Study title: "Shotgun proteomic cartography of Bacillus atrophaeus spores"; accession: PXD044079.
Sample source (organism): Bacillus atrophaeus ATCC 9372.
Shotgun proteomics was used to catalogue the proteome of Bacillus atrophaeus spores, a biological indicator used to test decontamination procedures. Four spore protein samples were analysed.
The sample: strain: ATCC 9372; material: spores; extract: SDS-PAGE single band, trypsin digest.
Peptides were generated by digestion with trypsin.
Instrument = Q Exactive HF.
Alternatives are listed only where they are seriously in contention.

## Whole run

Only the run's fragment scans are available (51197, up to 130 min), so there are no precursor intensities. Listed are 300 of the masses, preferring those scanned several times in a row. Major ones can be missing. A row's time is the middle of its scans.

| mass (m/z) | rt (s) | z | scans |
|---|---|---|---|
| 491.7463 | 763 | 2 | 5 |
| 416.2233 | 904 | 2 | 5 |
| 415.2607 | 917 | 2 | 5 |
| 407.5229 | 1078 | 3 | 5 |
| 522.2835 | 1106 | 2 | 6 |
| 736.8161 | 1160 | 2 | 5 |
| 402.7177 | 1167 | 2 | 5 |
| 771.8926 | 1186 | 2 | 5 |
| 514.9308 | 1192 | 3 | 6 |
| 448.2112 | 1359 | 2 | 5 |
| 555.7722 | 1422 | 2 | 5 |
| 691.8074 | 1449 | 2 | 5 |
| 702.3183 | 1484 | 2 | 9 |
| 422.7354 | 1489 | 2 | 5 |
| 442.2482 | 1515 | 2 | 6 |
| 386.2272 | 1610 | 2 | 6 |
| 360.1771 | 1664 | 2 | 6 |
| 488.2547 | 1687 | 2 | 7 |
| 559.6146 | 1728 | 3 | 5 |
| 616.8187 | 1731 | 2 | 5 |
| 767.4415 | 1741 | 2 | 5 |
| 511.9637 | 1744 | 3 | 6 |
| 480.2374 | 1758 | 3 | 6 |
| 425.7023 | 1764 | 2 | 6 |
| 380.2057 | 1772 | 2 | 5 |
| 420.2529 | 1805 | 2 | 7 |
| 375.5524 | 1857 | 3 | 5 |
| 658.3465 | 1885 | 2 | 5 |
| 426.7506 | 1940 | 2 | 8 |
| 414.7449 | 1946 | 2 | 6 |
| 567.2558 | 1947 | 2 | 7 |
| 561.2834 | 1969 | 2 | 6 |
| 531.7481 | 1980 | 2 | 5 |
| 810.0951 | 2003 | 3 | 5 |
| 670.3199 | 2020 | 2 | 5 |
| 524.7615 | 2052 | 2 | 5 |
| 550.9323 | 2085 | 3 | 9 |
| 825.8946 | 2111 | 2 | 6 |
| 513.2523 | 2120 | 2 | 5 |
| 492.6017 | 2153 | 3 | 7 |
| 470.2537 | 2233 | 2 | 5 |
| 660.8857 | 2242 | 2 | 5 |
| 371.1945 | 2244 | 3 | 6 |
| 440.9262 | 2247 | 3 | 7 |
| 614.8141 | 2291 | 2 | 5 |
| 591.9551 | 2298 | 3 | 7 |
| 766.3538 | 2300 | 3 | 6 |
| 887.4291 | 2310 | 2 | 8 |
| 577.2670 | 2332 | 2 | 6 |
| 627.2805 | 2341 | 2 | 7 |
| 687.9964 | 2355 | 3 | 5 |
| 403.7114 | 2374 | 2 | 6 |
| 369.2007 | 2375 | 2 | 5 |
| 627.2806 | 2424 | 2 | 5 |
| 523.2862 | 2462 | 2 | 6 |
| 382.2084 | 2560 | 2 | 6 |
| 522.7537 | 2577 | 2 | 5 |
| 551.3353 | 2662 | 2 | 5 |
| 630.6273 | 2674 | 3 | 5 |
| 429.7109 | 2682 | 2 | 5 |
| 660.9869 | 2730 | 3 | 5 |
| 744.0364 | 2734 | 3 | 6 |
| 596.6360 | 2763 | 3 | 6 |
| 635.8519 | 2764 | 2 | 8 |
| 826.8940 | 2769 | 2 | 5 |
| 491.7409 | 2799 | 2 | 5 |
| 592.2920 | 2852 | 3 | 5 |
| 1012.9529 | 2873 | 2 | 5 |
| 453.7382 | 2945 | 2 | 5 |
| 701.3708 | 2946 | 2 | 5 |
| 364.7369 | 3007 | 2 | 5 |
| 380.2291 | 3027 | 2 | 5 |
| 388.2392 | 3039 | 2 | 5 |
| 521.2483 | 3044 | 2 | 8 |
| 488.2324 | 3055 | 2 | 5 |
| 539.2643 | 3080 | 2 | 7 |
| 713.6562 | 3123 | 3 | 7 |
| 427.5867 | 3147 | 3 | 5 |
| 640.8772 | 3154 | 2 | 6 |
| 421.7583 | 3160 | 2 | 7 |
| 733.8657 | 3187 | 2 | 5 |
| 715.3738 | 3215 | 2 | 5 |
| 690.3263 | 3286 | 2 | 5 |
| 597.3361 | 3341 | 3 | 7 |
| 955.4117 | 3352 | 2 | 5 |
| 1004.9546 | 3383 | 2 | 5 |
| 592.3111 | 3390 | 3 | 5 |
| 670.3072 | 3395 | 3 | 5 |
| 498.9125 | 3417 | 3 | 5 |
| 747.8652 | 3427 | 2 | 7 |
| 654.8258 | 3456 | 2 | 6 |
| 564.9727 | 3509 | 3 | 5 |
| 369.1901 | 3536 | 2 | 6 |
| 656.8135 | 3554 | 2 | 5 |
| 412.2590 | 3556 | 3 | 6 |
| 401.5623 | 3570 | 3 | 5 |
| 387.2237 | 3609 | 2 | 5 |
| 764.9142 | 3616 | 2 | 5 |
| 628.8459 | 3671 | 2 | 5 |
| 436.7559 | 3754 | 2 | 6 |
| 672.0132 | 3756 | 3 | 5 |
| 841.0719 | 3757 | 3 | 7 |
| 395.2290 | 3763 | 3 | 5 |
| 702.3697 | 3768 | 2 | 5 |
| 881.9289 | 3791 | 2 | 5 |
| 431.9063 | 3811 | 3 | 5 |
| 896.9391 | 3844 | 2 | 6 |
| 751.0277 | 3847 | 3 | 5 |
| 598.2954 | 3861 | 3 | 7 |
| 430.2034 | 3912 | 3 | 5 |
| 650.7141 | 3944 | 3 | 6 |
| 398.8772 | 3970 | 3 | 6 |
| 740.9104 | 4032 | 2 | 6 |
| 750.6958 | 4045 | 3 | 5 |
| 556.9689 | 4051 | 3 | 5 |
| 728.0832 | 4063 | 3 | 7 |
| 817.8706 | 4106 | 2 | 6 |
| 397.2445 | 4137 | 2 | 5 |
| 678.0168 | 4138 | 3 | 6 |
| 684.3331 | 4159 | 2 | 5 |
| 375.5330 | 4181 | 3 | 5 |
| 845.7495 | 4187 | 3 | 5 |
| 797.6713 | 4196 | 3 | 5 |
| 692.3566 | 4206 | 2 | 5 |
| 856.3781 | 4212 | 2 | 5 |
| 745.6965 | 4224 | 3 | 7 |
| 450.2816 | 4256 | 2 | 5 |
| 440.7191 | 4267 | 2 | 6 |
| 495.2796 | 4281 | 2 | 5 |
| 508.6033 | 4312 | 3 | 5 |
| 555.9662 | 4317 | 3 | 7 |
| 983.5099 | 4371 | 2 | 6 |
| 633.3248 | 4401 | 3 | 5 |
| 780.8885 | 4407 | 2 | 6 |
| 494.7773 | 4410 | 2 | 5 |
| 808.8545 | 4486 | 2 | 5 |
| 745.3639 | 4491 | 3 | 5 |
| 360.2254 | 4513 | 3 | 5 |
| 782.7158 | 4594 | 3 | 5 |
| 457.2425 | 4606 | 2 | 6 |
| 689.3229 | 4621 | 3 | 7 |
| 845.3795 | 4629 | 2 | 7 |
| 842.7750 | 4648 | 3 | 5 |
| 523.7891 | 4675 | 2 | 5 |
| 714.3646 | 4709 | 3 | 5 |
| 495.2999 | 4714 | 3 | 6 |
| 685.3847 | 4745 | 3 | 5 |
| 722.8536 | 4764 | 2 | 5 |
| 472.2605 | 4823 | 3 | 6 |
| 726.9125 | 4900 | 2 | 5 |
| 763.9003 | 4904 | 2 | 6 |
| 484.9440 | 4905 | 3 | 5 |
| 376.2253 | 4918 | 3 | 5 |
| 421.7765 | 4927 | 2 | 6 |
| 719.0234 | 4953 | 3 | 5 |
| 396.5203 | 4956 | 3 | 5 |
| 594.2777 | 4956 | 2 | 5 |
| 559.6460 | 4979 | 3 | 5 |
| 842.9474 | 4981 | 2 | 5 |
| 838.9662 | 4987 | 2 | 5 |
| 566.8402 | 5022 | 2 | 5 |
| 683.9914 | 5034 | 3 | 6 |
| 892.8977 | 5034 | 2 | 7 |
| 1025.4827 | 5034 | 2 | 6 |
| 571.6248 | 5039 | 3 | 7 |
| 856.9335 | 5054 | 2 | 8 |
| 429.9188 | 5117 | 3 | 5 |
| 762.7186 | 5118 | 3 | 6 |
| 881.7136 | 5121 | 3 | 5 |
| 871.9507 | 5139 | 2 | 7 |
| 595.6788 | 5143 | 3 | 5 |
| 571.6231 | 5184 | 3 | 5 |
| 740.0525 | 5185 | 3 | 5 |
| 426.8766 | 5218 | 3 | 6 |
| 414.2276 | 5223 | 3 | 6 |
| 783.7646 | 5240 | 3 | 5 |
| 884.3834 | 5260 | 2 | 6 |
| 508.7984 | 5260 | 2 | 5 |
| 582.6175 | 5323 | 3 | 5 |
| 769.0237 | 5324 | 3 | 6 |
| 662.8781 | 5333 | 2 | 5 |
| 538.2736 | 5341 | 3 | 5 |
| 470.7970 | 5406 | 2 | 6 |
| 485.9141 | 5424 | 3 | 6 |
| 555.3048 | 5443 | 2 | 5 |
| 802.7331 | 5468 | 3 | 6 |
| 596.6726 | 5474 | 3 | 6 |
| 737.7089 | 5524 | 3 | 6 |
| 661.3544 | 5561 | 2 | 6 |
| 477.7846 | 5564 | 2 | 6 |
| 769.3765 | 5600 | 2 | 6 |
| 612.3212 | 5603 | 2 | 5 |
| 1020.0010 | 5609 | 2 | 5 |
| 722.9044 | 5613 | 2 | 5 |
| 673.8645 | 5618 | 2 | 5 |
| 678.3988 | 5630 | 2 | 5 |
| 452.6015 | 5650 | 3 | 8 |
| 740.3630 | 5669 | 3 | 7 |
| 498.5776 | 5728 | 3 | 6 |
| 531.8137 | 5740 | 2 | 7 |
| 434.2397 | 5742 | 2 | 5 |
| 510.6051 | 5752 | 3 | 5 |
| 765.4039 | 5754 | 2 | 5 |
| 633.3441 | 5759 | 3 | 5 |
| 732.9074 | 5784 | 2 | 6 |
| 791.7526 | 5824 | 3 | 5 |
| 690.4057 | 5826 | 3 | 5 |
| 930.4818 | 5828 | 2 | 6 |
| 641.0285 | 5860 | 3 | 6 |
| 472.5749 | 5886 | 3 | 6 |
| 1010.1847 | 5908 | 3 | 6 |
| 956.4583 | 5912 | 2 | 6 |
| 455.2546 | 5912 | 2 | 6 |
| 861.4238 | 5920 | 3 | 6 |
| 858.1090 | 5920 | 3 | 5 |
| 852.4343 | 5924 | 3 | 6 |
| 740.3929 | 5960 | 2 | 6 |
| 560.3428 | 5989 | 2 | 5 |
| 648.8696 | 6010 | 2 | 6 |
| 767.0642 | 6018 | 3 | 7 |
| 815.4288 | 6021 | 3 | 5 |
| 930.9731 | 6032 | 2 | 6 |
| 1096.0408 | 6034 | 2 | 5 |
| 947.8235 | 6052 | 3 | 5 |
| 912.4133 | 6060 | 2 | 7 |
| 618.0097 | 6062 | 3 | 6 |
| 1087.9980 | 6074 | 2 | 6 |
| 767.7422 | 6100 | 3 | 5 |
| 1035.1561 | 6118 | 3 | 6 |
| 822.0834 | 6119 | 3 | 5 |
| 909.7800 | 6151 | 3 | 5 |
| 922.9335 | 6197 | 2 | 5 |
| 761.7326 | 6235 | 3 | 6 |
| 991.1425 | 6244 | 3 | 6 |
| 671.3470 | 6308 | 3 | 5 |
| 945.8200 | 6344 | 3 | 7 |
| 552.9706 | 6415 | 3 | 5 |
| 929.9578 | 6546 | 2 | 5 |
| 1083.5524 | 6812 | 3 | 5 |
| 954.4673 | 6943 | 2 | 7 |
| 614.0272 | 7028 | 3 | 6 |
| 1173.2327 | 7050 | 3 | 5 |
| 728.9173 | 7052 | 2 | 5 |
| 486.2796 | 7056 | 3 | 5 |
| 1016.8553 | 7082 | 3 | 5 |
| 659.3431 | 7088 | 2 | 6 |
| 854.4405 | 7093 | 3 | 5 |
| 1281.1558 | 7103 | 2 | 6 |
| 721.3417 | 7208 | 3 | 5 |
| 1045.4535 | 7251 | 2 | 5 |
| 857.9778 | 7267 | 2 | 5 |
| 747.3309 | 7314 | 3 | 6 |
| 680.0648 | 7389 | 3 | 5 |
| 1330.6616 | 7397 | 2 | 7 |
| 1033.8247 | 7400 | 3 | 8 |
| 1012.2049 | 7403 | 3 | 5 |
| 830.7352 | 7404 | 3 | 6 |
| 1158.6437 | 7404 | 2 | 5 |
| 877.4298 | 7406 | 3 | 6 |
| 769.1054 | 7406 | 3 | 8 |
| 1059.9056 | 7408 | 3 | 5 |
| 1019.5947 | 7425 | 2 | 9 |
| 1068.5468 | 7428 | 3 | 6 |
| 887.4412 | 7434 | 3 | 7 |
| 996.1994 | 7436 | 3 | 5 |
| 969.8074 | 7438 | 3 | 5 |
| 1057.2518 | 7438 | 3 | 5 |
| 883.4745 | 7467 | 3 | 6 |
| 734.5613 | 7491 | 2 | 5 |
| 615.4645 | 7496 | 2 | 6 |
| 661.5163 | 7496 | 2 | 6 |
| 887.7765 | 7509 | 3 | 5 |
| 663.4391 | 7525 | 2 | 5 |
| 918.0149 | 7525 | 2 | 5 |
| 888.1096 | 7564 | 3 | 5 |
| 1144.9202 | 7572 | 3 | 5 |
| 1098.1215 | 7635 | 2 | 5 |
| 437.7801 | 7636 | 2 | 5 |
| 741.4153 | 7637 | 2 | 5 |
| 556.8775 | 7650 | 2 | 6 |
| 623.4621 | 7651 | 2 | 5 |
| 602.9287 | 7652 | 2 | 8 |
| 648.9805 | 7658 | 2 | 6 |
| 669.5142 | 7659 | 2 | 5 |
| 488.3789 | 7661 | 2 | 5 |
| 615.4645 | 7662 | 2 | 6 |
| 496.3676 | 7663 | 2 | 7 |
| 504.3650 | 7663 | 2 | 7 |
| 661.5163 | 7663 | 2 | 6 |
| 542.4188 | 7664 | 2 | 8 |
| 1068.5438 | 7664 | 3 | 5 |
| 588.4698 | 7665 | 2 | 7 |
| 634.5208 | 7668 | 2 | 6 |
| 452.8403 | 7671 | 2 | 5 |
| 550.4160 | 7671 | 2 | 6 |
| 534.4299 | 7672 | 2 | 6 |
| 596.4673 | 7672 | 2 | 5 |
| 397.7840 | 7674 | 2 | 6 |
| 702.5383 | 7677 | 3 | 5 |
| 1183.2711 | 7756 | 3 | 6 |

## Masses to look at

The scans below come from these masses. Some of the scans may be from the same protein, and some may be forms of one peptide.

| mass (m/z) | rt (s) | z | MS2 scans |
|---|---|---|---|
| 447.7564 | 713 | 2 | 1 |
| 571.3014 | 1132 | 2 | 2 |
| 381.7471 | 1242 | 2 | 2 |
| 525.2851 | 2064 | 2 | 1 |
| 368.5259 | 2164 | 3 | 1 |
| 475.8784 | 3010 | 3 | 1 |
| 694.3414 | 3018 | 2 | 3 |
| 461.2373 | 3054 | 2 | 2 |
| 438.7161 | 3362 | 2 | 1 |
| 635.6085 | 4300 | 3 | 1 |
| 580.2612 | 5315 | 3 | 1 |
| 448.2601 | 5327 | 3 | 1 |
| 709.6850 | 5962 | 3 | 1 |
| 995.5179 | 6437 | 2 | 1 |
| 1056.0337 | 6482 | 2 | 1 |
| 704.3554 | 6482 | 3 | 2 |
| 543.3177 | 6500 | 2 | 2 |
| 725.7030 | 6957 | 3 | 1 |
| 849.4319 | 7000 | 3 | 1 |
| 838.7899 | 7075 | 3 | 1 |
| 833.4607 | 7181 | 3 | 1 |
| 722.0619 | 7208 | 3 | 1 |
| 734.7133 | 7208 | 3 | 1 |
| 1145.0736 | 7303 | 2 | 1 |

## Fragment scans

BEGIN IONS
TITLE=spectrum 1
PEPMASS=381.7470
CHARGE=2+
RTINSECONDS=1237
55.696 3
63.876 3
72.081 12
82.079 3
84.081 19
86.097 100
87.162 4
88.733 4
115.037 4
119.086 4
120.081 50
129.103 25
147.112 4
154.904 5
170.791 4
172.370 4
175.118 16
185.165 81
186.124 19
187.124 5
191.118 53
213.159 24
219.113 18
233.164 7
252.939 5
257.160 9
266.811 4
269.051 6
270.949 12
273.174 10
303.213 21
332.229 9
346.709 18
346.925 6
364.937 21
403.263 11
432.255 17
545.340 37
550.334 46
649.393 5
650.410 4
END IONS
Leading candidate: IVFAGKK (near certain)
Source protein: Imidazolonepropionase (hutI, A0ABN3ZFY3)
Peak annotations: {"immonium V": 72.081, "immonium K-17": 84.081, "immonium L/I": 86.097, "immonium F": 120.081, "y1-18": 129.103, "y1": 147.112, "a2": 185.165, "int GK": 186.124, "int FA-28": 191.118, "b2": 213.159, "int FA": 219.113, "int AGK": 257.160, "y3": 332.229, "y4": 403.263, "y5": 550.334, "y6": 649.393}

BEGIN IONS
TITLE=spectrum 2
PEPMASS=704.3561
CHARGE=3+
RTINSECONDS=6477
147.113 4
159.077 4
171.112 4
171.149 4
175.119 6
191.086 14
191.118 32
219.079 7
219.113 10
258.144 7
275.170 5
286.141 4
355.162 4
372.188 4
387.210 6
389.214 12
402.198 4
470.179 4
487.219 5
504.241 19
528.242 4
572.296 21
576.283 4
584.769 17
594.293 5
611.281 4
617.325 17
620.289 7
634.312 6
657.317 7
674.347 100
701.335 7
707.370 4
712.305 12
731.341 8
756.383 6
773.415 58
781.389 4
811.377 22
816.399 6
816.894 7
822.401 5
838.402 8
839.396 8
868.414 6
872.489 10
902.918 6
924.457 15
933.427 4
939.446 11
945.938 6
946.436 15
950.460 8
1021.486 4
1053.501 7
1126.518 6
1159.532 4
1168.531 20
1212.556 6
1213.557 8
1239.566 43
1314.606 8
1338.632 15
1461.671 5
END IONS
Leading candidate: SMQDLHVIEDAVVGIDNQK (near certain)
Source protein: Imidazolonepropionase (hutI, A0ABN3ZFY3)
Peak annotations: {"y1": 147.113, "int AV": 171.112, "a2": 191.086, "b2": 219.079, "y2-17": 258.144, "y2": 275.170, "int DAV": 286.141, "y3-17": 372.188, "y7^2+": 387.210, "y3": 389.214, "y4-17": 487.219, "y4": 504.241, "b10^2+": 584.769, "y11^2+": 594.293, "b11-18^2+": 611.281, "y5": 617.325, "b11^2+": 620.289, "y6-17": 657.317, "y6": 674.347, "b6": 712.305, "y7-17": 756.383, "y7": 773.415, "b7": 811.377, "y8": 872.489, "b8": 924.457, "b9": 1053.501, "b10": 1168.531, "b11": 1239.566, "b12": 1338.632}
Further peaks fit a co-eluting peptide: AFSGDGLFTSWTHEPNWR (3+, m/z 703.33): y1 175.119, b2 219.113, y4 572.296, y5 701.335, y7 939.446, y9 1212.556

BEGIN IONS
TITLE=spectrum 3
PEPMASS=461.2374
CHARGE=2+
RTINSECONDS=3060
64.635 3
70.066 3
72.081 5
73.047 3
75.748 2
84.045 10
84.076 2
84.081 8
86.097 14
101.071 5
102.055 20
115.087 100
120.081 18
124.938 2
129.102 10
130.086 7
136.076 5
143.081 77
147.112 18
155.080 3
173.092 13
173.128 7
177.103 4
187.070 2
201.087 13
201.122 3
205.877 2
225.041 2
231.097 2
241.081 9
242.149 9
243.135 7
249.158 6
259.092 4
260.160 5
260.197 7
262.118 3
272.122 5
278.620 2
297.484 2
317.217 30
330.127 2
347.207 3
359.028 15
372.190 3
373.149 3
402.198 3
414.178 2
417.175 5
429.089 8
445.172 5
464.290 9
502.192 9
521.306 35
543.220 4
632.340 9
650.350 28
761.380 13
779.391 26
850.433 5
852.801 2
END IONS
Leading candidate: AAEEGFGLK (near certain)
Source protein: Imidazolonepropionase (hutI, A0ABN3ZFY3)
Peak annotations: {"immonium E-18": 84.045, "immonium K-17": 84.081, "immonium L/I": 86.097, "immonium E": 102.055, "a2": 115.087, "immonium F": 120.081, "y1-18": 129.102, "y1-17": 130.086, "b2": 143.081, "y1": 147.112, "int AE-28": 173.092, "int EG": 187.070, "int AE": 201.087, "int EE-28": 231.097, "int EE-18": 241.081, "int EE": 259.092, "y2": 260.197, "int GFG": 262.118, "b3": 272.122, "y3": 317.217, "int AEE": 330.127, "y4": 464.290, "y5": 521.306, "y6-18": 632.340, "y6": 650.350, "y7-18": 761.380, "y7": 779.391, "y8": 850.433}

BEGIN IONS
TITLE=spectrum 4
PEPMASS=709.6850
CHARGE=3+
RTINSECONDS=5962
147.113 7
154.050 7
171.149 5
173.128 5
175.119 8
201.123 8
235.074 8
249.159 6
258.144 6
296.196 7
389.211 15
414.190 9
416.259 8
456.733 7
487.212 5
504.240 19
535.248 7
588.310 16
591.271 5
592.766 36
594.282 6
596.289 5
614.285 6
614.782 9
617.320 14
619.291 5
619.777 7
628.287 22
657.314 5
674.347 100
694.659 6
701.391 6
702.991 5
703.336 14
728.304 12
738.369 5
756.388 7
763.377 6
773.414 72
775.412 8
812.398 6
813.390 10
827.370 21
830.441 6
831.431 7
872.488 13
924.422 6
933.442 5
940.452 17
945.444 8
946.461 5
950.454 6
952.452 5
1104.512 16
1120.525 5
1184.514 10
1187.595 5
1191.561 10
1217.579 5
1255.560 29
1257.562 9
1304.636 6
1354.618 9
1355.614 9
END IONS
Compared with scan 2, the neutral mass is about 15.99 Da heavier. Shared peaks include that scan's y1, y3, y4, y5, y6, y7 and y8. Shifted by that mass, divided by the ion's charge: that scan's b6 to 728.304, b7 to 827.370, b8 to 940.452, b10 to 1184.514, b10^2+ to 592.766.
Leading candidate: SM[Oxidation]QDLHVIEDAVVGIDNQK (near certain)
Source protein: Imidazolonepropionase (hutI, A0ABN3ZFY3)
Peak annotations: {"y1": 147.113, "b2": 235.074, "y2-17": 258.144, "y3": 389.211, "b7^2+": 414.190, "y4-17": 487.212, "y4": 504.240, "b9^2+": 535.248, "b10^2+": 592.766, "y5": 617.320, "b11-17^2+": 619.777, "b11^2+": 628.287, "y6-17": 657.314, "y6": 674.347, "b6": 728.304, "y7-17": 756.388, "b7-64": 763.377, "y7": 773.414, "b15^2+": 812.398, "b7": 827.370, "y8": 872.488, "b8": 940.452, "b10-64": 1120.525, "b10": 1184.514, "y11": 1187.595, "b11-64": 1191.561, "b11": 1255.560, "b12": 1354.618, "b12 13C": 1355.614}

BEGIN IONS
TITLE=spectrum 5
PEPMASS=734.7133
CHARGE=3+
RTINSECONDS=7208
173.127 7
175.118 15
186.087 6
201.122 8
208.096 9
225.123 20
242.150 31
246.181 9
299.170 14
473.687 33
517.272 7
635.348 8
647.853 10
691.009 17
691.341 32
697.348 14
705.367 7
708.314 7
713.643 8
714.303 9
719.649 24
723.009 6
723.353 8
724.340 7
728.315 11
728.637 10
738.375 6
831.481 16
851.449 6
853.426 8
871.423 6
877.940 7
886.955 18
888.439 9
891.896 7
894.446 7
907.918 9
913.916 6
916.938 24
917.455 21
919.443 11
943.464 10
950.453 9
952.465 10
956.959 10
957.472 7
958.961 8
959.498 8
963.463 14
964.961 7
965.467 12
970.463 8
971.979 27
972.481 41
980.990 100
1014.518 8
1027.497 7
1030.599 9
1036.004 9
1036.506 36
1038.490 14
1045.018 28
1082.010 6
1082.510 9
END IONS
Leading candidate: IQGMSYLDILAQGGGILSTVK, carrying a potassium ion in place of a proton (+37.956 Da) at an undetermined site (toss-up)
Source protein: Imidazolonepropionase (hutI, A0ABN3ZFY3), if the peptide is right
Peak annotations: {"int LS-28": 173.127, "int QG": 186.087, "int LS": 201.122, "b2-17": 225.123, "b2": 242.150, "y2": 246.181, "b3": 299.170, "y14^2+": 705.367, "y9": 831.481, "y17-18^2+": 877.940, "y17^2+": 886.955, "y18-18^2+": 943.464, "y18^2+": 952.465, "y19-18^2+": 971.979, "y19-17^2+": 972.481, "y19^2+": 980.990, "y11": 1030.599, "y20-18^2+": 1036.004, "y20-17^2+": 1036.506, "y20^2+": 1045.018}

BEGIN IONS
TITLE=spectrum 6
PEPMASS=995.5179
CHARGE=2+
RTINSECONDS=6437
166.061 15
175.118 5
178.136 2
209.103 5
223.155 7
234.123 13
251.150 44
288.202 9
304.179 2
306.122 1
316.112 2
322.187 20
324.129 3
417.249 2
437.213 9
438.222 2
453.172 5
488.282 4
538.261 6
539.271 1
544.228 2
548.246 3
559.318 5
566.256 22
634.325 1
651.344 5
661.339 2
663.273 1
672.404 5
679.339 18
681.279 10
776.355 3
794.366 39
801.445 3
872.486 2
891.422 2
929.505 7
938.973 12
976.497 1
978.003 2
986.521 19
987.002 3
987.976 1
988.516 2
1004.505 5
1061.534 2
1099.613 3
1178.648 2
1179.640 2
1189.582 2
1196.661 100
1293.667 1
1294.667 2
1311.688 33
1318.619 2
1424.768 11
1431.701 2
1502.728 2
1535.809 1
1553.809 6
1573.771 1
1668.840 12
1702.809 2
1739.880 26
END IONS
Leading candidate: IHADEIDPLGGAELAAELR (near certain)
Source protein: Imidazolonepropionase (hutI, A0ABN3ZFY3)
Peak annotations: {"y1": 175.118, "int HA": 209.103, "a2": 223.155, "b2": 251.150, "y2": 288.202, "b3-18": 304.179, "int ADE": 316.112, "b3": 322.187, "int HAD": 324.129, "y3": 417.249, "b4": 437.213, "int HADE": 453.172, "y4": 488.282, "a5": 538.261, "b5-18": 548.246, "y5": 559.318, "b5": 566.256, "a6": 651.344, "y6": 672.404, "b6": 679.339, "b7-18": 776.355, "b7": 794.366, "y7": 801.445, "y8": 872.486, "b8": 891.422, "y9": 929.505, "y18^2+": 938.973, "y10": 986.521, "parent-17^2+": 987.002, "b9": 1004.505, "b10": 1061.534, "y11": 1099.613, "y12-18": 1178.648, "y12-17": 1179.640, "b12": 1189.582, "y12": 1196.661, "y13-18": 1293.667, "y13-17": 1294.667, "y13": 1311.688, "b13": 1318.619, "y14": 1424.768, "b14": 1431.701, "y15-18": 1535.809, "y15": 1553.809, "b16": 1573.771, "y16": 1668.840, "b17": 1702.809, "y17": 1739.880}

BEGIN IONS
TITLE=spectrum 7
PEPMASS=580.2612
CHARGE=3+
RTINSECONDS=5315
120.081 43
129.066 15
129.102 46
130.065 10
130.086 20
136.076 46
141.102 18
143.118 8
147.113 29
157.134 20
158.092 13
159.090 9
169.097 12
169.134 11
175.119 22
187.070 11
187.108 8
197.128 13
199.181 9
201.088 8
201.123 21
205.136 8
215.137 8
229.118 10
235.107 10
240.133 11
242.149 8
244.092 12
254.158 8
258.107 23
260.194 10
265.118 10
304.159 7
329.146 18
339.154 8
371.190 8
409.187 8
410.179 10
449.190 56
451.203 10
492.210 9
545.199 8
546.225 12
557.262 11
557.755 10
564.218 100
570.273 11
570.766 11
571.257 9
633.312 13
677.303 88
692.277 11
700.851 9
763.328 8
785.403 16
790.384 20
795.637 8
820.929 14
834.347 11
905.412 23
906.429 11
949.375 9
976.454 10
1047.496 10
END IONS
Leading candidate: GAEAEYAAADIIDC[Carbamidomethyl]GGR (near certain)
Source protein: Imidazolonepropionase (hutI, A0ABN3ZFY3)
Peak annotations: {"b2": 129.066, "immonium Y": 136.076, "y1-17": 158.092, "y1": 175.119, "int AD": 187.070, "int AE": 201.088, "int DI-28": 201.123, "int DI": 229.118, "int YA": 235.107, "b3": 258.107, "b4": 329.146, "y6^2+": 339.154, "int AADI": 371.190, "y4": 449.190, "y5": 564.218, "y6": 677.303, "b7": 692.277, "b8": 763.328, "y7": 790.384, "y8": 905.412, "b10": 949.375, "y9": 976.454, "y10": 1047.496}

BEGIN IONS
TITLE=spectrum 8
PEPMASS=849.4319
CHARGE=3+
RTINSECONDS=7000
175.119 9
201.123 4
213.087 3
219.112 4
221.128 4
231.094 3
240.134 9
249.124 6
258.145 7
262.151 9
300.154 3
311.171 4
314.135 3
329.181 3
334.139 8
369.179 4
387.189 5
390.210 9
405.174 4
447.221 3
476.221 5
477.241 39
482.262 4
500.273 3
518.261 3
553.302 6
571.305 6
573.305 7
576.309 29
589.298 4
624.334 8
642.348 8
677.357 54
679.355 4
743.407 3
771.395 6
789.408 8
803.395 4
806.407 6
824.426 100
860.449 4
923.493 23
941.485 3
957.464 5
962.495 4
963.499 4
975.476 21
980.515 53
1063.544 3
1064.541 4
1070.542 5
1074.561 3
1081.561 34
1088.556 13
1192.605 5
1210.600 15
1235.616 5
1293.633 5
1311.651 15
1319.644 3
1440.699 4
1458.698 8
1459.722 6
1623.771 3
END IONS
Leading candidate: EKELAAFADIFTETGVFTVSQSR (near certain)
Source protein: Imidazolonepropionase (hutI, A0ABN3ZFY3)
Peak annotations: {"y1": 175.119, "int TV": 201.123, "int AF": 219.112, "int FT-28": 221.128, "b2-18": 240.134, "int FT": 249.124, "b2": 258.145, "y2": 262.151, "int ADI": 300.154, "int FAD": 334.139, "b3-18": 369.179, "b3": 387.189, "y3": 390.210, "int AFAD": 405.174, "int FADI": 447.221, "y4": 477.241, "b4-18": 482.262, "b4": 500.273, "b5-18": 553.302, "b5": 571.305, "y5": 576.309, "b6-18": 624.334, "b6": 642.348, "y6": 677.357, "b7-18": 771.395, "b7": 789.408, "b15-18^2+": 803.395, "y7-18": 806.407, "y7": 824.426, "b8": 860.449, "y8": 923.493, "b9-18": 957.464, "y9-18": 962.495, "y9-18 13C": 963.499, "b9": 975.476, "y9": 980.515, "y10-18": 1063.544, "y10-17": 1064.541, "b10-18": 1070.542, "y10": 1081.561, "b10": 1088.556, "y11-18": 1192.605, "y11": 1210.600, "y12-18": 1293.633, "y12": 1311.651, "b12-17": 1319.644, "y13-18": 1440.699}

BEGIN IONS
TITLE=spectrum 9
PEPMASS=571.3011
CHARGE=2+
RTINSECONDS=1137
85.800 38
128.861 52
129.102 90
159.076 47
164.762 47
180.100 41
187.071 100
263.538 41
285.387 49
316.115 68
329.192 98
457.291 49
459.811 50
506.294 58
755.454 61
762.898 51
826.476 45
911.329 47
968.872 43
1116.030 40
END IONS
Leading candidate: GEEAGQLKPGR (near certain)
Source protein: Imidazolonepropionase (hutI, A0ABN3ZFY3)
Peak annotations: {"a2": 159.076, "b2": 187.071, "b3": 316.115, "y3": 329.192, "y4": 457.291, "y7": 755.454, "y8": 826.476}

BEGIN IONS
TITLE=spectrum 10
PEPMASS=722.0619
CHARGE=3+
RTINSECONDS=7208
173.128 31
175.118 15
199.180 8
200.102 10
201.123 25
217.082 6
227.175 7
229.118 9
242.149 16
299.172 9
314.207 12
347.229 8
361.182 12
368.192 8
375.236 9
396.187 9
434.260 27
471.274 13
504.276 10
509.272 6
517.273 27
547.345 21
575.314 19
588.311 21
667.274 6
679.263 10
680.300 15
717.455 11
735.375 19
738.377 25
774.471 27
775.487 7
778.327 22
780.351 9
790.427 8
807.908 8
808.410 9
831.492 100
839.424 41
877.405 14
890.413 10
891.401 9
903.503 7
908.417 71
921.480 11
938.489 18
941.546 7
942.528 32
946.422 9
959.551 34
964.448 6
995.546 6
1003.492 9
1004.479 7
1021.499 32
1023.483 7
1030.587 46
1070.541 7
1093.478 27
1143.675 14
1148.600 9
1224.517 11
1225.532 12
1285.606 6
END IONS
Leading candidate: IQGMSYLDILAQGGGILSTVK (near certain)
Source protein: Imidazolonepropionase (hutI, A0ABN3ZFY3)
Peak annotations: {"int LS-28": 173.128, "int IL-28": 199.180, "int AQ": 200.102, "int LS": 201.123, "int IL": 227.175, "int LD": 229.118, "b2": 242.149, "b3": 299.172, "int ILS": 314.207, "y3": 347.229, "y4": 434.260, "y10-18^2+": 471.274, "y5": 547.345, "b6": 680.300, "y7": 717.455, "y8": 774.471, "y9": 831.492, "b8-18": 890.413, "b8": 908.417, "y10-18": 941.546, "y10-17": 942.528, "y10": 959.551, "b9-18": 1003.492, "b9-17": 1004.479, "b9": 1021.499, "y11": 1030.587, "y12": 1143.675}
Further peaks fit a co-eluting peptide: DRYDEVVSEMVTYAESLR (3+, m/z 721.34): y1 175.118, y3 375.236, y4 504.276, y5 575.314, b5 679.263, y6 738.377, y7 839.424, b7 877.405, y8 938.489, b9 1093.478, b10 1224.517, y11 1285.606

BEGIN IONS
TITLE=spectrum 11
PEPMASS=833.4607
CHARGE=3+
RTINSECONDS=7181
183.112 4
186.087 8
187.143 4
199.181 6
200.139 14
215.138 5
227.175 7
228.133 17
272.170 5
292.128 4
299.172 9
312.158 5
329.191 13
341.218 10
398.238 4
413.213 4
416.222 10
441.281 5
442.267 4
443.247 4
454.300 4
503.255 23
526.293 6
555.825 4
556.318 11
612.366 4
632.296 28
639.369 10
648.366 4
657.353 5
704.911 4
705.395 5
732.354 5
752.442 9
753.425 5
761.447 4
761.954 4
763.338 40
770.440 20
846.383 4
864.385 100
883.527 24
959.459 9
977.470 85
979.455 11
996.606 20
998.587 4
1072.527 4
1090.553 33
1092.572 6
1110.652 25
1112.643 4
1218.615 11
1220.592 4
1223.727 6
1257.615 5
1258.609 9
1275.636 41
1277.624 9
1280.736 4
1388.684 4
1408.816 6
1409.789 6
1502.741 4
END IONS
Leading candidate: AKQIDTILINIGQLLTMESSGPR (near certain)
Source protein: Imidazolonepropionase (hutI, A0ABN3ZFY3)
Peak annotations: {"b2-17": 183.112, "int GQ": 186.087, "int TI-28": 187.143, "int IL-28": 199.181, "b2": 200.139, "int TI": 215.138, "int IL": 227.175, "int IN": 228.133, "y2": 272.170, "int IGQ": 299.172, "y3": 329.191, "int LIN": 341.218, "int INIG": 398.238, "int NIGQ": 413.213, "y4": 416.222, "b4": 441.281, "b8^2+": 442.267, "int IDTI": 443.247, "int ILIN": 454.300, "y5": 503.255, "b10^2+": 555.825, "b5": 556.318, "b11^2+": 612.366, "y6": 632.296, "b6": 657.353, "b13^2+": 704.911, "b7-18": 752.442, "b7-17": 753.425, "b14^2+": 761.447, "b14^2+ 13C": 761.954, "y7": 763.338, "b7": 770.440, "y8-18": 846.383, "y8": 864.385, "b8": 883.527, "y9-18": 959.459, "y9": 977.470, "b9": 996.606, "y10-18": 1072.527, "y10": 1090.553, "b10": 1110.652, "y11": 1218.615, "b11": 1223.727, "y12-18": 1257.615, "y12-17": 1258.609, "y12": 1275.636, "b12": 1280.736, "b13": 1408.816, "y14": 1502.741}

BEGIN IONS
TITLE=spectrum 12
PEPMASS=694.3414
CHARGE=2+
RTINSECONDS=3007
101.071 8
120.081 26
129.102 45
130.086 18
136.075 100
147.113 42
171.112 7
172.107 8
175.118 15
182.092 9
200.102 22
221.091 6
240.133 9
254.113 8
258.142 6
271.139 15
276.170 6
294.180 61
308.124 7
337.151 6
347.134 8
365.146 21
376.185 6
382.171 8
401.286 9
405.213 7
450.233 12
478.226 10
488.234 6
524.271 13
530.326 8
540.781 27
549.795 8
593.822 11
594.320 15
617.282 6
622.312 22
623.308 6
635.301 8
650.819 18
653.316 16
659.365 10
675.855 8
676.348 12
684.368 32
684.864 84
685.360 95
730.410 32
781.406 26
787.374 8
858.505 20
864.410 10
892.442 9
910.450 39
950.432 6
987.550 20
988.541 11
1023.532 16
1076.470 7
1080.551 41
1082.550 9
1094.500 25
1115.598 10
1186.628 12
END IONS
Leading candidate: SGYGLEKETEFK (near certain)
Source protein: Imidazolonepropionase (hutI, A0ABN3ZFY3)
Peak annotations: {"immonium F": 120.081, "y1-18": 129.102, "y1-17": 130.086, "immonium Y": 136.075, "y1": 147.113, "int GL": 171.112, "int GY": 221.091, "int EK-18": 240.133, "int EK": 258.142, "y2-18": 276.170, "y2": 294.180, "b3": 308.124, "a4": 337.151, "b4-18": 347.134, "b4": 365.146, "y3-18": 405.213, "a5": 450.233, "b5": 478.226, "int EKET": 488.234, "y4": 524.271, "y9^2+": 540.781, "y10^2+": 622.312, "y5-18": 635.301, "y11^2+": 650.819, "y5": 653.316, "y6": 781.406, "b8": 864.410, "y7-18": 892.442, "y7": 910.450, "y8": 1023.532, "y9": 1080.551, "b10": 1094.500}
Further peaks fit a co-eluting peptide: QAAQEKAEELLR (2+, m/z 693.37): y1 175.118, b2 200.102, b3 271.139, y3 401.286, y4 530.326, y6 730.410, y7 858.505, y8 987.550, y9 1115.598

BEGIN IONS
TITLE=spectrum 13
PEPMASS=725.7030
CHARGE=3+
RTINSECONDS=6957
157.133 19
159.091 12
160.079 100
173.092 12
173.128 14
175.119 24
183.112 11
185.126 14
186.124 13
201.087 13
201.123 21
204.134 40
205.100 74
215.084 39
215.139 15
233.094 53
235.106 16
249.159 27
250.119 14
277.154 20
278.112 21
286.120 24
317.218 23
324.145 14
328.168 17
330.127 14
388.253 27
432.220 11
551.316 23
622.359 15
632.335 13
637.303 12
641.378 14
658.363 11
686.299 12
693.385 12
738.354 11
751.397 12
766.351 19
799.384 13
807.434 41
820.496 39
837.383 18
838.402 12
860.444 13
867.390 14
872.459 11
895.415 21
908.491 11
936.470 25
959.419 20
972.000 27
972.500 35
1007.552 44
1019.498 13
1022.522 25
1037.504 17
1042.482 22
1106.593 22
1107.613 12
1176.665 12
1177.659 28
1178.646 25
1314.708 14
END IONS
Leading candidate: MTAEEIWHAVTVNAAYAIGK (near certain)
Source protein: Imidazolonepropionase (hutI, A0ABN3ZFY3)
Peak annotations: {"immonium W": 159.091, "y2-18": 186.124, "y2": 204.134, "a2": 205.100, "b2-18": 215.084, "b2": 233.094, "b3-18": 286.120, "y3": 317.218, "int AEE": 330.127, "y4": 388.253, "y5": 551.316, "y6": 622.359, "y7": 693.385, "y8": 807.434, "y17^2+": 936.470, "y18^2+": 972.000, "y18^2+ 13C": 972.500, "y10": 1007.552, "y19^2+": 1022.522, "y12": 1177.659, "y13": 1314.708}

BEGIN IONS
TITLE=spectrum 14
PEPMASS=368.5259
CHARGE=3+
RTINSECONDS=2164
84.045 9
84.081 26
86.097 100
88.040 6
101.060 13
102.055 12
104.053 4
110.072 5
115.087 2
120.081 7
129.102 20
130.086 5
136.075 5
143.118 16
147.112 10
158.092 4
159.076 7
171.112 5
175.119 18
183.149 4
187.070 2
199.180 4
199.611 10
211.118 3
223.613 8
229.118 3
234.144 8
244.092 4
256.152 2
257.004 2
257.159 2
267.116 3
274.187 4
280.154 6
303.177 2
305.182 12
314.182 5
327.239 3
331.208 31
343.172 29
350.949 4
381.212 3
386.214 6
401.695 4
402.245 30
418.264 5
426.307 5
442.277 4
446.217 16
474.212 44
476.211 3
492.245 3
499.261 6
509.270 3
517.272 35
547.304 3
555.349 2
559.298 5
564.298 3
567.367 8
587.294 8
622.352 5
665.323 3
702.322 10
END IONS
Leading candidate: ARDMIDAGVR (near certain)
Source protein: Imidazolonepropionase (hutI, A0ABN3ZFY3)
Peak annotations: {"immonium L/I": 86.097, "immonium D": 88.040, "immonium M": 104.053, "y1-17": 158.092, "int DA-28": 159.076, "y1": 175.119, "int DA": 187.070, "b2-17": 211.118, "int ID": 229.118, "int DAG": 244.092, "y2-17": 257.159, "y2": 274.187, "y3-17": 314.182, "y3": 331.208, "b3": 343.172, "y4": 402.245, "a4": 446.217, "b4": 474.212, "y5-18": 499.261, "y5": 517.272, "a5": 559.298, "b5": 587.294, "b6": 702.322}
Further peaks fit a co-eluting peptide: KVVVEEIASK (3+, m/z 367.89): y1 147.112, y2 234.144, y3 305.182, b3 327.239, y4 418.264, b4 426.307, y5 547.304, b5 555.349

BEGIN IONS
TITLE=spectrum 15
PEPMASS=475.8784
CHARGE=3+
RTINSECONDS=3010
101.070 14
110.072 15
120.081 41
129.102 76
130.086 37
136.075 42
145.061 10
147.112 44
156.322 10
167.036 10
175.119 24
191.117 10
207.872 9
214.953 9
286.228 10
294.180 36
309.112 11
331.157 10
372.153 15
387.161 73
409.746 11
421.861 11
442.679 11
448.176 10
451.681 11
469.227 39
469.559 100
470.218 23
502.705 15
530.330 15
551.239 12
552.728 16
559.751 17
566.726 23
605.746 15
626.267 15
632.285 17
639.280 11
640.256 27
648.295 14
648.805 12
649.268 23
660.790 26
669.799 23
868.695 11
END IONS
Relative to scan 12, the neutral mass is about 37.95 Da heavier. Recurring here: that scan's y1 and y2. Moved by the same mass, divided by the ion's charge: scan 12's y9^2+ to 559.751, y11^2+ to 669.799.
Leading candidate: SGYGLEKETEFK + a calcium ion in place of two protons (+37.947 Da) (site open) (very likely)
Source protein: Imidazolonepropionase (hutI, A0ABN3ZFY3)
Peak annotations: {"immonium F": 120.081, "y1-18": 129.102, "y1-17": 130.086, "immonium Y": 136.075, "b2": 145.061, "y1": 147.112, "y2": 294.180, "b7^2+": 387.161, "b8-18^2+": 442.679, "b8^2+": 451.681, "y9-17^2+": 551.239, "y9^2+": 559.751, "b10^2+": 566.726, "y10-18^2+": 632.285, "b11^2+": 640.256, "y11-18^2+": 660.790, "y11^2+": 669.799}

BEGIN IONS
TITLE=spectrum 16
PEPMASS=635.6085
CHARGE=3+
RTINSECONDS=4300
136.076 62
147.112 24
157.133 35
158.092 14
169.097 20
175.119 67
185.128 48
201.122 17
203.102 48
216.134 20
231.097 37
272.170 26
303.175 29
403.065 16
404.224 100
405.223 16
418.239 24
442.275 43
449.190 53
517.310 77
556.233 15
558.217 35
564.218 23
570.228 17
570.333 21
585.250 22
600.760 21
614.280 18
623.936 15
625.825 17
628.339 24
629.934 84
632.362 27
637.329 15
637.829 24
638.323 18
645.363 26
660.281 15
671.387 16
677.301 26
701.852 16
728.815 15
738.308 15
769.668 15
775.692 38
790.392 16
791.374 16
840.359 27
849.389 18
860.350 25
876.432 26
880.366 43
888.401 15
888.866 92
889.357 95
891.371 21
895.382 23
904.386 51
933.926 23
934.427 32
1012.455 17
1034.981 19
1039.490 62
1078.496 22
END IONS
Leading candidate: KGAEAEYAAADIIDC[Carbamidomethyl]GGR and a calcium ion in place of two protons (+37.947 Da), position not fixed by the fragments (toss-up)
Source protein: Imidazolonepropionase (hutI, A0ABN3ZFY3), if the peptide is right
Peak annotations: {"immonium Y": 136.076, "y1-17": 158.092, "b2-17": 169.097, "y1": 175.119, "y4": 449.190, "b11^2+": 558.217, "y5": 564.218, "y11-17^2+": 570.228, "parent-17^3+": 629.934, "y12^2+": 660.281, "y6": 677.301, "b14^2+": 728.815, "y7": 790.392, "y16^2+": 860.350, "y17^2+": 888.866}

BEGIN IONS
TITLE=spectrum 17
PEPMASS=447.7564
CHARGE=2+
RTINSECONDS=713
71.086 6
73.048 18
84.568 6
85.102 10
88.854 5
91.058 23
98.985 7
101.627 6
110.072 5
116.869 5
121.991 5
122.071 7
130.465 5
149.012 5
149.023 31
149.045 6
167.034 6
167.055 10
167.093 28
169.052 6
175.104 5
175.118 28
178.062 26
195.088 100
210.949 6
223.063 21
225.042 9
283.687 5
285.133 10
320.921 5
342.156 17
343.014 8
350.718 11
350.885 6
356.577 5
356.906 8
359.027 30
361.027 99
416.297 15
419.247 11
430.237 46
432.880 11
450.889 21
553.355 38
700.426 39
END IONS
Leading candidate: GHFHLKR (near certain)
Source protein: Imidazolonepropionase (hutI, A0ABN3ZFY3)
Peak annotations: {"immonium H": 110.072, "a2": 167.093, "y1": 175.118, "b2": 195.088, "b3": 342.156, "y5^2+": 350.718, "y3": 416.297, "y6^2+": 419.247, "y4": 553.355, "y5": 700.426}

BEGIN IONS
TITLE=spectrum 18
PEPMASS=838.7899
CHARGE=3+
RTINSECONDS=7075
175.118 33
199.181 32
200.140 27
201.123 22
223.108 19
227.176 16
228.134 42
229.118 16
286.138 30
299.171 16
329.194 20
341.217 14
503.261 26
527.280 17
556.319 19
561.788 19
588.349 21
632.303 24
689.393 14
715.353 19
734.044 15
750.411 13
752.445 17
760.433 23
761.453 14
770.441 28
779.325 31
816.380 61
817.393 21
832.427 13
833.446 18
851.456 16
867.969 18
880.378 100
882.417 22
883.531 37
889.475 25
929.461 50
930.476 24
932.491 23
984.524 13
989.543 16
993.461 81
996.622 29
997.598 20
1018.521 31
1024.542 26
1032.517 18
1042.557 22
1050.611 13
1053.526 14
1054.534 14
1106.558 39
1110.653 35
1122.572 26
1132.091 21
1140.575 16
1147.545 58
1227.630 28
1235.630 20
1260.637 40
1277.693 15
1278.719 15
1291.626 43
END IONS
Against scan 11, this peptide measures about 15.99 Da heavier. Recurring here: that scan's b7, b8, b9, b10, b14^2+, y3, y5 and y6. Shifted by that mass: that scan's y7 to 779.325, y8 to 880.378, y9 to 993.461, y10 to 1106.558, y12 to 1291.626.
Leading candidate: AKQIDTILINIGQLLTM[Oxidation]ESSGPR (near certain)
Source protein: Imidazolonepropionase (hutI, A0ABN3ZFY3)
Peak annotations: {"y1": 175.118, "b2": 200.140, "int IGQ": 299.171, "y3": 329.194, "int LIN": 341.217, "y5": 503.261, "b5": 556.319, "y6": 632.303, "b7-18": 752.445, "b14^2+": 761.453, "b7": 770.441, "y7": 779.325, "y8": 880.378, "b8": 883.531, "y9": 993.461, "b9": 996.622, "y10-64": 1042.557, "y10": 1106.558, "b10": 1110.653, "y12-64": 1227.630, "y12": 1291.626}

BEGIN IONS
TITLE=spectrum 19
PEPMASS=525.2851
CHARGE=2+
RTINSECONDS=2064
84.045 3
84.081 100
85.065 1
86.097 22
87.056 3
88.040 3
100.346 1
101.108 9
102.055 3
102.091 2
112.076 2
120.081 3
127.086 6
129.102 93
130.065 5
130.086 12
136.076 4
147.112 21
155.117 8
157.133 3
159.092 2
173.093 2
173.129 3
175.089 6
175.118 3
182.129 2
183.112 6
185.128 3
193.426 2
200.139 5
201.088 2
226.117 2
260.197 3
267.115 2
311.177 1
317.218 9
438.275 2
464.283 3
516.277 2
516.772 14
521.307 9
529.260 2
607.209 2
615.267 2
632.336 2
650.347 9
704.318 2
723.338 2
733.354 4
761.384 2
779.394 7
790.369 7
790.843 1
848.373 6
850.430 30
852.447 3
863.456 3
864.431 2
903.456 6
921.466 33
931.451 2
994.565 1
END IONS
Against scan 3, this peptide measures about 128.10 Da heavier. Shared peaks include that scan's y1, y2, y3, y4, y5, y6, y7 and y8.
Leading candidate: KAAEEGFGLK (near certain)
Source protein: Imidazolonepropionase (hutI, A0ABN3ZFY3)
Peak annotations: {"immonium E-18": 84.045, "immonium K-17": 84.081, "immonium L/I": 86.097, "a1": 101.108, "immonium E": 102.055, "immonium F": 120.081, "y1-18": 129.102, "y1-17": 130.086, "y1": 147.112, "int AE-28": 173.093, "b2-18": 182.129, "b2-17": 183.112, "b2": 200.139, "int AE": 201.088, "y2": 260.197, "y3": 317.218, "y4": 464.283, "parent-18^2+": 516.277, "parent-17^2+": 516.772, "y5": 521.307, "b5": 529.260, "y6-18": 632.336, "y6": 650.347, "b7": 733.354, "y7-18": 761.384, "y7": 779.394, "b8": 790.369, "y8": 850.430, "b9": 903.456, "y9": 921.466}

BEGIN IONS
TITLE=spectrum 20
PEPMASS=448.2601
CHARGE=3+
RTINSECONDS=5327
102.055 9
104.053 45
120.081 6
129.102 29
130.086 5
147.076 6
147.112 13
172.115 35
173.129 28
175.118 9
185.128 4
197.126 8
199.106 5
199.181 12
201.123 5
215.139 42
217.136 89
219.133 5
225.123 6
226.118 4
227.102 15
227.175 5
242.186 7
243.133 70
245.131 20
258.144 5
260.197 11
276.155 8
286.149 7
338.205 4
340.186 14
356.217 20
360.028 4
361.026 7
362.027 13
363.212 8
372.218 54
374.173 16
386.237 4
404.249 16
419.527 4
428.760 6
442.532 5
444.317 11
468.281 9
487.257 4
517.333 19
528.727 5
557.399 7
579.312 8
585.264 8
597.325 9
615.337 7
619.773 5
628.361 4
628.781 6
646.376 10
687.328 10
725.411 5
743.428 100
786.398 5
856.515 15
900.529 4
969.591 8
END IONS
Leading candidate: MLELLPEIKEK (near certain)
Source protein: Imidazolonepropionase (hutI, A0ABN3ZFY3)
Peak annotations: {"immonium E": 102.055, "immonium M": 104.053, "y1-18": 129.102, "y1-17": 130.086, "y1": 147.112, "int PE-28": 199.106, "int LL-28": 199.181, "int LE-28": 215.139, "a2": 217.136, "int LE-18": 225.123, "int PE": 227.102, "int LL": 227.175, "int IK": 242.186, "int LE": 243.133, "b2": 245.131, "y2-18": 258.144, "y2": 276.155, "int LEL-18": 338.205, "int LPE": 340.186, "int LEL": 356.217, "y6-18^2+": 363.212, "y6^2+": 372.218, "b3": 374.173, "y3-18": 386.237, "y3": 404.249, "y7^2+": 428.760, "int PEIK": 468.281, "b4": 487.257, "y4": 517.333, "int PEIKE": 597.325, "y5-18": 628.361, "y5": 646.376, "y6-18": 725.411, "y6": 743.428, "y7": 856.515, "y8": 969.591}
Further peaks fit a co-eluting peptide: SLNKEDVLAILK (3+, m/z 448.27): b2 201.123, y2 260.197, y4 444.317, y5 557.399, b6 687.328, b7 786.398

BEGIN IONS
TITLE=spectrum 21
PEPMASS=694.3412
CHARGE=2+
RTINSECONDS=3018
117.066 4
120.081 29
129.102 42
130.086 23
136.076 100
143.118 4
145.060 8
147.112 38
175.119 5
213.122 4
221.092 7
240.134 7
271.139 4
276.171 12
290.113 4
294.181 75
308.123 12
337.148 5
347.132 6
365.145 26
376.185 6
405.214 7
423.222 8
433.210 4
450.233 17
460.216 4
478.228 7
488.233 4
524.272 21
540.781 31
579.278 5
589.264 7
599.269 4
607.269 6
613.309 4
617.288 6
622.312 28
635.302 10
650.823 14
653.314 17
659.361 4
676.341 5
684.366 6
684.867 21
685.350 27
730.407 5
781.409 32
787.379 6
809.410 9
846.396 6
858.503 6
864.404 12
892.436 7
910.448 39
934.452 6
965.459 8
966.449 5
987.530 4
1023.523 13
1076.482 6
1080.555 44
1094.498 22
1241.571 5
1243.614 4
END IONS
Same precursor as scan 12 and at about the same time. Recurring here: scan 12's y5, y6, y7, y8, y9, y9^2+, y10^2+ and y11^2+.
Leading candidate: SGYGLEKETEFK (near certain)
Source protein: Imidazolonepropionase (hutI, A0ABN3ZFY3)
Peak annotations: {"a2": 117.066, "immonium F": 120.081, "y1-18": 129.102, "y1-17": 130.086, "immonium Y": 136.076, "b2": 145.060, "y1": 147.112, "int GY": 221.092, "y2-18": 276.171, "b3-18": 290.113, "y2": 294.181, "b3": 308.123, "a4": 337.148, "b4-18": 347.132, "b4": 365.145, "y3-18": 405.214, "y3": 423.222, "a5": 450.233, "b5-18": 460.216, "b5": 478.228, "int EKET": 488.233, "y4": 524.272, "y9^2+": 540.781, "a6": 579.278, "b6-18": 589.264, "b6": 607.269, "y10-18^2+": 613.309, "y10^2+": 622.312, "y5-18": 635.302, "y11^2+": 650.823, "y5": 653.314, "y6": 781.409, "b8-18": 846.396, "b8": 864.404, "y7-18": 892.436, "y7": 910.448, "b9": 965.459, "y8": 1023.523, "b10-18": 1076.482, "y9": 1080.555, "b10": 1094.498, "b11": 1241.571, "y10": 1243.614}

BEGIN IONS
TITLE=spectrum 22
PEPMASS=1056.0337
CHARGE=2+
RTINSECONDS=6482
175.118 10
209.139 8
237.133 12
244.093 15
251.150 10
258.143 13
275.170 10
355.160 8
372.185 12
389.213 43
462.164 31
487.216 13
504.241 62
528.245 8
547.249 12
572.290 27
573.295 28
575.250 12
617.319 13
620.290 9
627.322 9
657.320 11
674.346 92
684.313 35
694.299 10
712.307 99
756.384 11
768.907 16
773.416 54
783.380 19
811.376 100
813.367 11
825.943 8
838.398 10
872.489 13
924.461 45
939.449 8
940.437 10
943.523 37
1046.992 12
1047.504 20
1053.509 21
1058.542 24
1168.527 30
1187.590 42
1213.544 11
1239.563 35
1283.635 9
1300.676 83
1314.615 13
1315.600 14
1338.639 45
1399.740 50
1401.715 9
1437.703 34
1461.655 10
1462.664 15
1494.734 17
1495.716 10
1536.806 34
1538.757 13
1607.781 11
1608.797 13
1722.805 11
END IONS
The same neutral mass as scan 2, in a different charge state and at about the same time. Recurring here: scan 2's b12, y2, y3, y4, y5, y6, y7 and y8.
Leading candidate: SMQDLHVIEDAVVGIDNQK (very likely)
Source protein: Imidazolonepropionase (hutI, A0ABN3ZFY3)
Peak annotations: {"int HV-28": 209.139, "int HV": 237.133, "int QD": 244.093, "int LH": 251.150, "y2-17": 258.143, "y2": 275.170, "y3-17": 372.185, "y3": 389.213, "b4": 462.164, "y4-17": 487.216, "y4": 504.241, "b5": 575.250, "y5": 617.319, "b11^2+": 620.290, "y6-17": 657.320, "y6": 674.346, "a6": 684.313, "b6-18": 694.299, "b6": 712.307, "y7-17": 756.384, "y14^2+": 768.907, "y7": 773.416, "a7": 783.380, "b7": 811.376, "y8": 872.489, "b8": 924.461, "y9": 943.523, "parent-17^2+": 1047.504, "b9": 1053.509, "y10": 1058.542, "b10": 1168.527, "y11": 1187.590, "b11": 1239.563, "y12-17": 1283.635, "y12": 1300.676, "b12": 1338.639, "y13": 1399.740, "b13": 1437.703, "b14": 1494.734, "y14": 1536.806}

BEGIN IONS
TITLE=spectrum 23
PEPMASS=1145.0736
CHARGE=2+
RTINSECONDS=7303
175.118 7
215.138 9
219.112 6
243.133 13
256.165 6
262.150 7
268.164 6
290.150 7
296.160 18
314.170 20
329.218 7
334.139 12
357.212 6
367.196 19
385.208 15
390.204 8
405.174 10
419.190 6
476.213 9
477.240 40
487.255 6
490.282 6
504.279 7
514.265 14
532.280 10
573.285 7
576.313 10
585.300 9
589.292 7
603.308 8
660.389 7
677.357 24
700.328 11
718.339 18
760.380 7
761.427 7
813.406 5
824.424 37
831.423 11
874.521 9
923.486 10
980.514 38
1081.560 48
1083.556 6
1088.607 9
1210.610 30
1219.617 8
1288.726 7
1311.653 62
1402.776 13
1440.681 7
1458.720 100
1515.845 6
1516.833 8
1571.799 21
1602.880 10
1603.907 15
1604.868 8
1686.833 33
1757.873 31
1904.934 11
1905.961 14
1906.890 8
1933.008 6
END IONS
Compared with scan 8, this peptide measures about 257.14 Da lighter. Recurring here: that scan's y5, y6, y7, y8, y9, y10, y11 and y12. Shifted by that mass: that scan's b4 to 243.133 (b2 here), b5 to 314.170 (b3 here), b6 to 385.208 (b4 here), b7 to 532.280 (b5 here), b8 to 603.308 (b6 here).
Leading candidate: ELAAFADIFTETGVFTVSQSR (near certain)
Source protein: Imidazolonepropionase (hutI, A0ABN3ZFY3)
Peak annotations: {"y1": 175.118, "a2": 215.138, "int AF": 219.112, "b2": 243.133, "int LAA": 256.165, "y2": 262.150, "int AAF": 290.150, "b3-18": 296.160, "b3": 314.170, "int FAD": 334.139, "b4-18": 367.196, "b4": 385.208, "y3": 390.204, "int AFAD": 405.174, "y4": 477.240, "a5": 504.279, "b5-18": 514.265, "b5": 532.280, "y5": 576.313, "b6-18": 585.300, "b6": 603.308, "y6": 677.357, "b7-18": 700.328, "b7": 718.339, "b8-18": 813.406, "y7": 824.424, "b8": 831.423, "y8": 923.486, "y9": 980.514, "y10": 1081.560, "y11": 1210.610, "y12": 1311.653, "y13": 1458.720, "y14": 1571.799, "y15": 1686.833, "y16": 1757.873, "y17": 1904.934}
Further peaks fit a co-eluting peptide: VSGITDLSLNSIDVLTGIETLK (2+, m/z 1144.64): b4 357.212, y4 490.282, b6 573.285, y6 660.389, y8 874.521, y12 1288.726, y13 1402.776, y15 1602.880

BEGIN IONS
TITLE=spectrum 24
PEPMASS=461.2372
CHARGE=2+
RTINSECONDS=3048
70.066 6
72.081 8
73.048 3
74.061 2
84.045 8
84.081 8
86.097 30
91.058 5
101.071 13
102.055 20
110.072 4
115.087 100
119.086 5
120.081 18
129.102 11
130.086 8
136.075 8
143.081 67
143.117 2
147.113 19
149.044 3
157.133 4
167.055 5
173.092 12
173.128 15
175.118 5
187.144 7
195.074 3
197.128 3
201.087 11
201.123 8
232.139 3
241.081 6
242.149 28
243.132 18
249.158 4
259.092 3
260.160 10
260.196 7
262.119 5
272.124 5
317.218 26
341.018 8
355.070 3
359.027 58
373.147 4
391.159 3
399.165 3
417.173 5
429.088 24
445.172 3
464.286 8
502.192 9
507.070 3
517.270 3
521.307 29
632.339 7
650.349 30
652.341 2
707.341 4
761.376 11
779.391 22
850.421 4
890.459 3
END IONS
Same precursor as scan 3 and at about the same time. Shared peaks include that scan's y1, y2, y3, y4, y5, y6, y7 and y8.
Leading candidate: AAEEGFGLK (near certain)
Source protein: Imidazolonepropionase (hutI, A0ABN3ZFY3)
Peak annotations: {"immonium E-18": 84.045, "immonium K-17": 84.081, "immonium L/I": 86.097, "immonium E": 102.055, "a2": 115.087, "immonium F": 120.081, "y1-18": 129.102, "y1-17": 130.086, "b2": 143.081, "y1": 147.113, "int AE-28": 173.092, "int AE": 201.087, "int EE-18": 241.081, "int EE": 259.092, "y2": 260.196, "int GFG": 262.119, "b3": 272.124, "y3": 317.218, "int EGFG": 391.159, "y4": 464.286, "y5": 521.307, "y6-18": 632.339, "y6": 650.349, "y7-18": 761.376, "y7": 779.391, "y8": 850.421}

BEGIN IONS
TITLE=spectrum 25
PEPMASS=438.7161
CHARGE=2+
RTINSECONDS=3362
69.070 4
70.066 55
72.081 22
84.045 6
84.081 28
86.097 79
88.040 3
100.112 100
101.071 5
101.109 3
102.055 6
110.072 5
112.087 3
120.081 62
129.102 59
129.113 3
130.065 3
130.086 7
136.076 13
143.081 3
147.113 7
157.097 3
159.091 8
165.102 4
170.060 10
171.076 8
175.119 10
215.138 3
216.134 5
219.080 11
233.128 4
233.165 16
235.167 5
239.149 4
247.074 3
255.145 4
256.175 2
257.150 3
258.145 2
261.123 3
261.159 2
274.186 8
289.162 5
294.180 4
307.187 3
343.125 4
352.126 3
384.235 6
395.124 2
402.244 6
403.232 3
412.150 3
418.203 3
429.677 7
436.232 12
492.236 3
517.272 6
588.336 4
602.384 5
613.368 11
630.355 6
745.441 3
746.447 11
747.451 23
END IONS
Relative to scan 14, the neutral mass is about 227.14 Da lighter. Recurring here: scan 14's y1, y2, y4 and y5. Moved by the same mass: scan 14's b4 to 247.074 (b2 here).
Leading candidate: DMIDAGVR (near certain)
Source protein: Imidazolonepropionase (hutI, A0ABN3ZFY3)
Peak annotations: {"immonium V": 72.081, "immonium L/I": 86.097, "a1": 88.040, "immonium R-17": 112.087, "immonium R": 129.113, "y1": 175.119, "a2": 219.080, "b2": 247.074, "y2-18": 256.175, "y2": 274.186, "y4-18": 384.235, "y4": 402.244, "y5": 517.272, "y6": 630.355}

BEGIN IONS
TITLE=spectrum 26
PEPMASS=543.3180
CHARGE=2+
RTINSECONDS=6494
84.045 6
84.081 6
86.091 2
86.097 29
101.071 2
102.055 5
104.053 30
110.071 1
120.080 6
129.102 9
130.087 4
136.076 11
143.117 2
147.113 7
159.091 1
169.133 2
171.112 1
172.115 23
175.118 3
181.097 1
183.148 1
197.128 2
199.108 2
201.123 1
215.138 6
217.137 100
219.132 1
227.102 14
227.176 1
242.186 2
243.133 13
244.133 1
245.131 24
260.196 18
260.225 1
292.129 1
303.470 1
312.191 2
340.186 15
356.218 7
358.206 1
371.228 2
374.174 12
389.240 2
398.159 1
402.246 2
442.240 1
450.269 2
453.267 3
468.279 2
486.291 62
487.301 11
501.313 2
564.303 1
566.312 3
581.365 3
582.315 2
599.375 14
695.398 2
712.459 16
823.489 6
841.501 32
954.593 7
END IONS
Compared with scan 20, the neutral mass is about 257.14 Da lighter. Recurring here: that scan's b2, b3 and y1. Shifted by that mass: that scan's y4 to 260.196 (y2 here), y5 to 389.240 (y3 here), y6 to 486.291 (y4 here), y7 to 599.375 (y5 here), y8 to 712.459 (y6 here).
Leading candidate: MLELLPEIK (near certain)
Source protein: Imidazolonepropionase (hutI, A0ABN3ZFY3)
Peak annotations: {"immonium E-18": 84.045, "immonium K-17": 84.081, "immonium L/I": 86.097, "immonium E": 102.055, "immonium M": 104.053, "y1-18": 129.102, "y1-17": 130.087, "y1": 147.113, "int PE-28": 199.108, "int LE-28": 215.138, "a2": 217.137, "int PE": 227.102, "int LL": 227.176, "y2-18": 242.186, "int LE": 243.133, "b2": 245.131, "y2": 260.196, "int LPE": 340.186, "int LEL": 356.218, "y3-18": 371.228, "b3": 374.174, "y3": 389.240, "int ELLP": 453.267, "y4-18": 468.279, "y4": 486.291, "y5-18": 581.365, "y5": 599.375, "y6": 712.459, "y7-18": 823.489, "y7": 841.501, "y8": 954.593}

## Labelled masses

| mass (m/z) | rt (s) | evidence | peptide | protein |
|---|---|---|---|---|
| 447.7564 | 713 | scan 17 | GHFHLKR | hutI |
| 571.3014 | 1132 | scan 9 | GEEAGQLKPGR | hutI |
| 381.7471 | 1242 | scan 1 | IVFAGKK | hutI |
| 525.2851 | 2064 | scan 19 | KAAEEGFGLK | hutI |
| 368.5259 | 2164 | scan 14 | ARDMIDAGVR | hutI |
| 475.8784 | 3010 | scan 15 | SGYGLEKETEFK with a calcium ion in place of two protons (+37.947 Da) (unlocalised) | hutI |
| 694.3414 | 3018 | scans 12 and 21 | SGYGLEKETEFK | hutI |
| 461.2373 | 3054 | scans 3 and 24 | AAEEGFGLK | hutI |
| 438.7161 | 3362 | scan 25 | DMIDAGVR | hutI |
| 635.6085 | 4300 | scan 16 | KGAEAEYAAADIIDC[Carbamidomethyl]GGR with a calcium ion in place of two protons (+37.947 Da) (unlocalised) (only a guess) | hutI, if the peptide is right |
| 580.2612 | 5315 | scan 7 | GAEAEYAAADIIDC[Carbamidomethyl]GGR | hutI |
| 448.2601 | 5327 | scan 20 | MLELLPEIKEK | hutI |
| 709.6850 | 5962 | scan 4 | SM[Oxidation]QDLHVIEDAVVGIDNQK | hutI |
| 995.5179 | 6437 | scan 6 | IHADEIDPLGGAELAAELR | hutI |
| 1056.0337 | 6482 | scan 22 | SMQDLHVIEDAVVGIDNQK | hutI |
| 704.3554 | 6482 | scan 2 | SMQDLHVIEDAVVGIDNQK | hutI |
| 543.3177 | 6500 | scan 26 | MLELLPEIK | hutI |
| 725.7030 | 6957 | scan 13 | MTAEEIWHAVTVNAAYAIGK | hutI |
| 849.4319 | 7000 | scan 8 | EKELAAFADIFTETGVFTVSQSR | hutI |
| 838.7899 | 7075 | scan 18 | AKQIDTILINIGQLLTM[Oxidation]ESSGPR | hutI |
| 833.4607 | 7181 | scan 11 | AKQIDTILINIGQLLTMESSGPR | hutI |
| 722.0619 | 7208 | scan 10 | IQGMSYLDILAQGGGILSTVK | hutI |
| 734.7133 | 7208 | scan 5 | IQGMSYLDILAQGGGILSTVK with a potassium ion in place of a proton (+37.956 Da) (unlocalised) (only a guess) | hutI, if the peptide is right |
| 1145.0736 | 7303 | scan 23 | ELAAFADIFTETGVFTVSQSR | hutI |

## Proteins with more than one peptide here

- Scans 1, 2, 3, 4, 6, 7, 8, 9, 10, 11, 12, 13, 14, 15, 17, 18, 19, 20, 21, 22, 23, 24, 25 and 26: 18 peptides of Imidazolonepropionase (hutI, A0ABN3ZFY3). These scans cover residues 2-24, 28-70, 97-117, 131-137, 150-161, 202-233, 238-266, 309-318 and 348-378 of its 421 residues. Scans 5 and 16 may belong here too.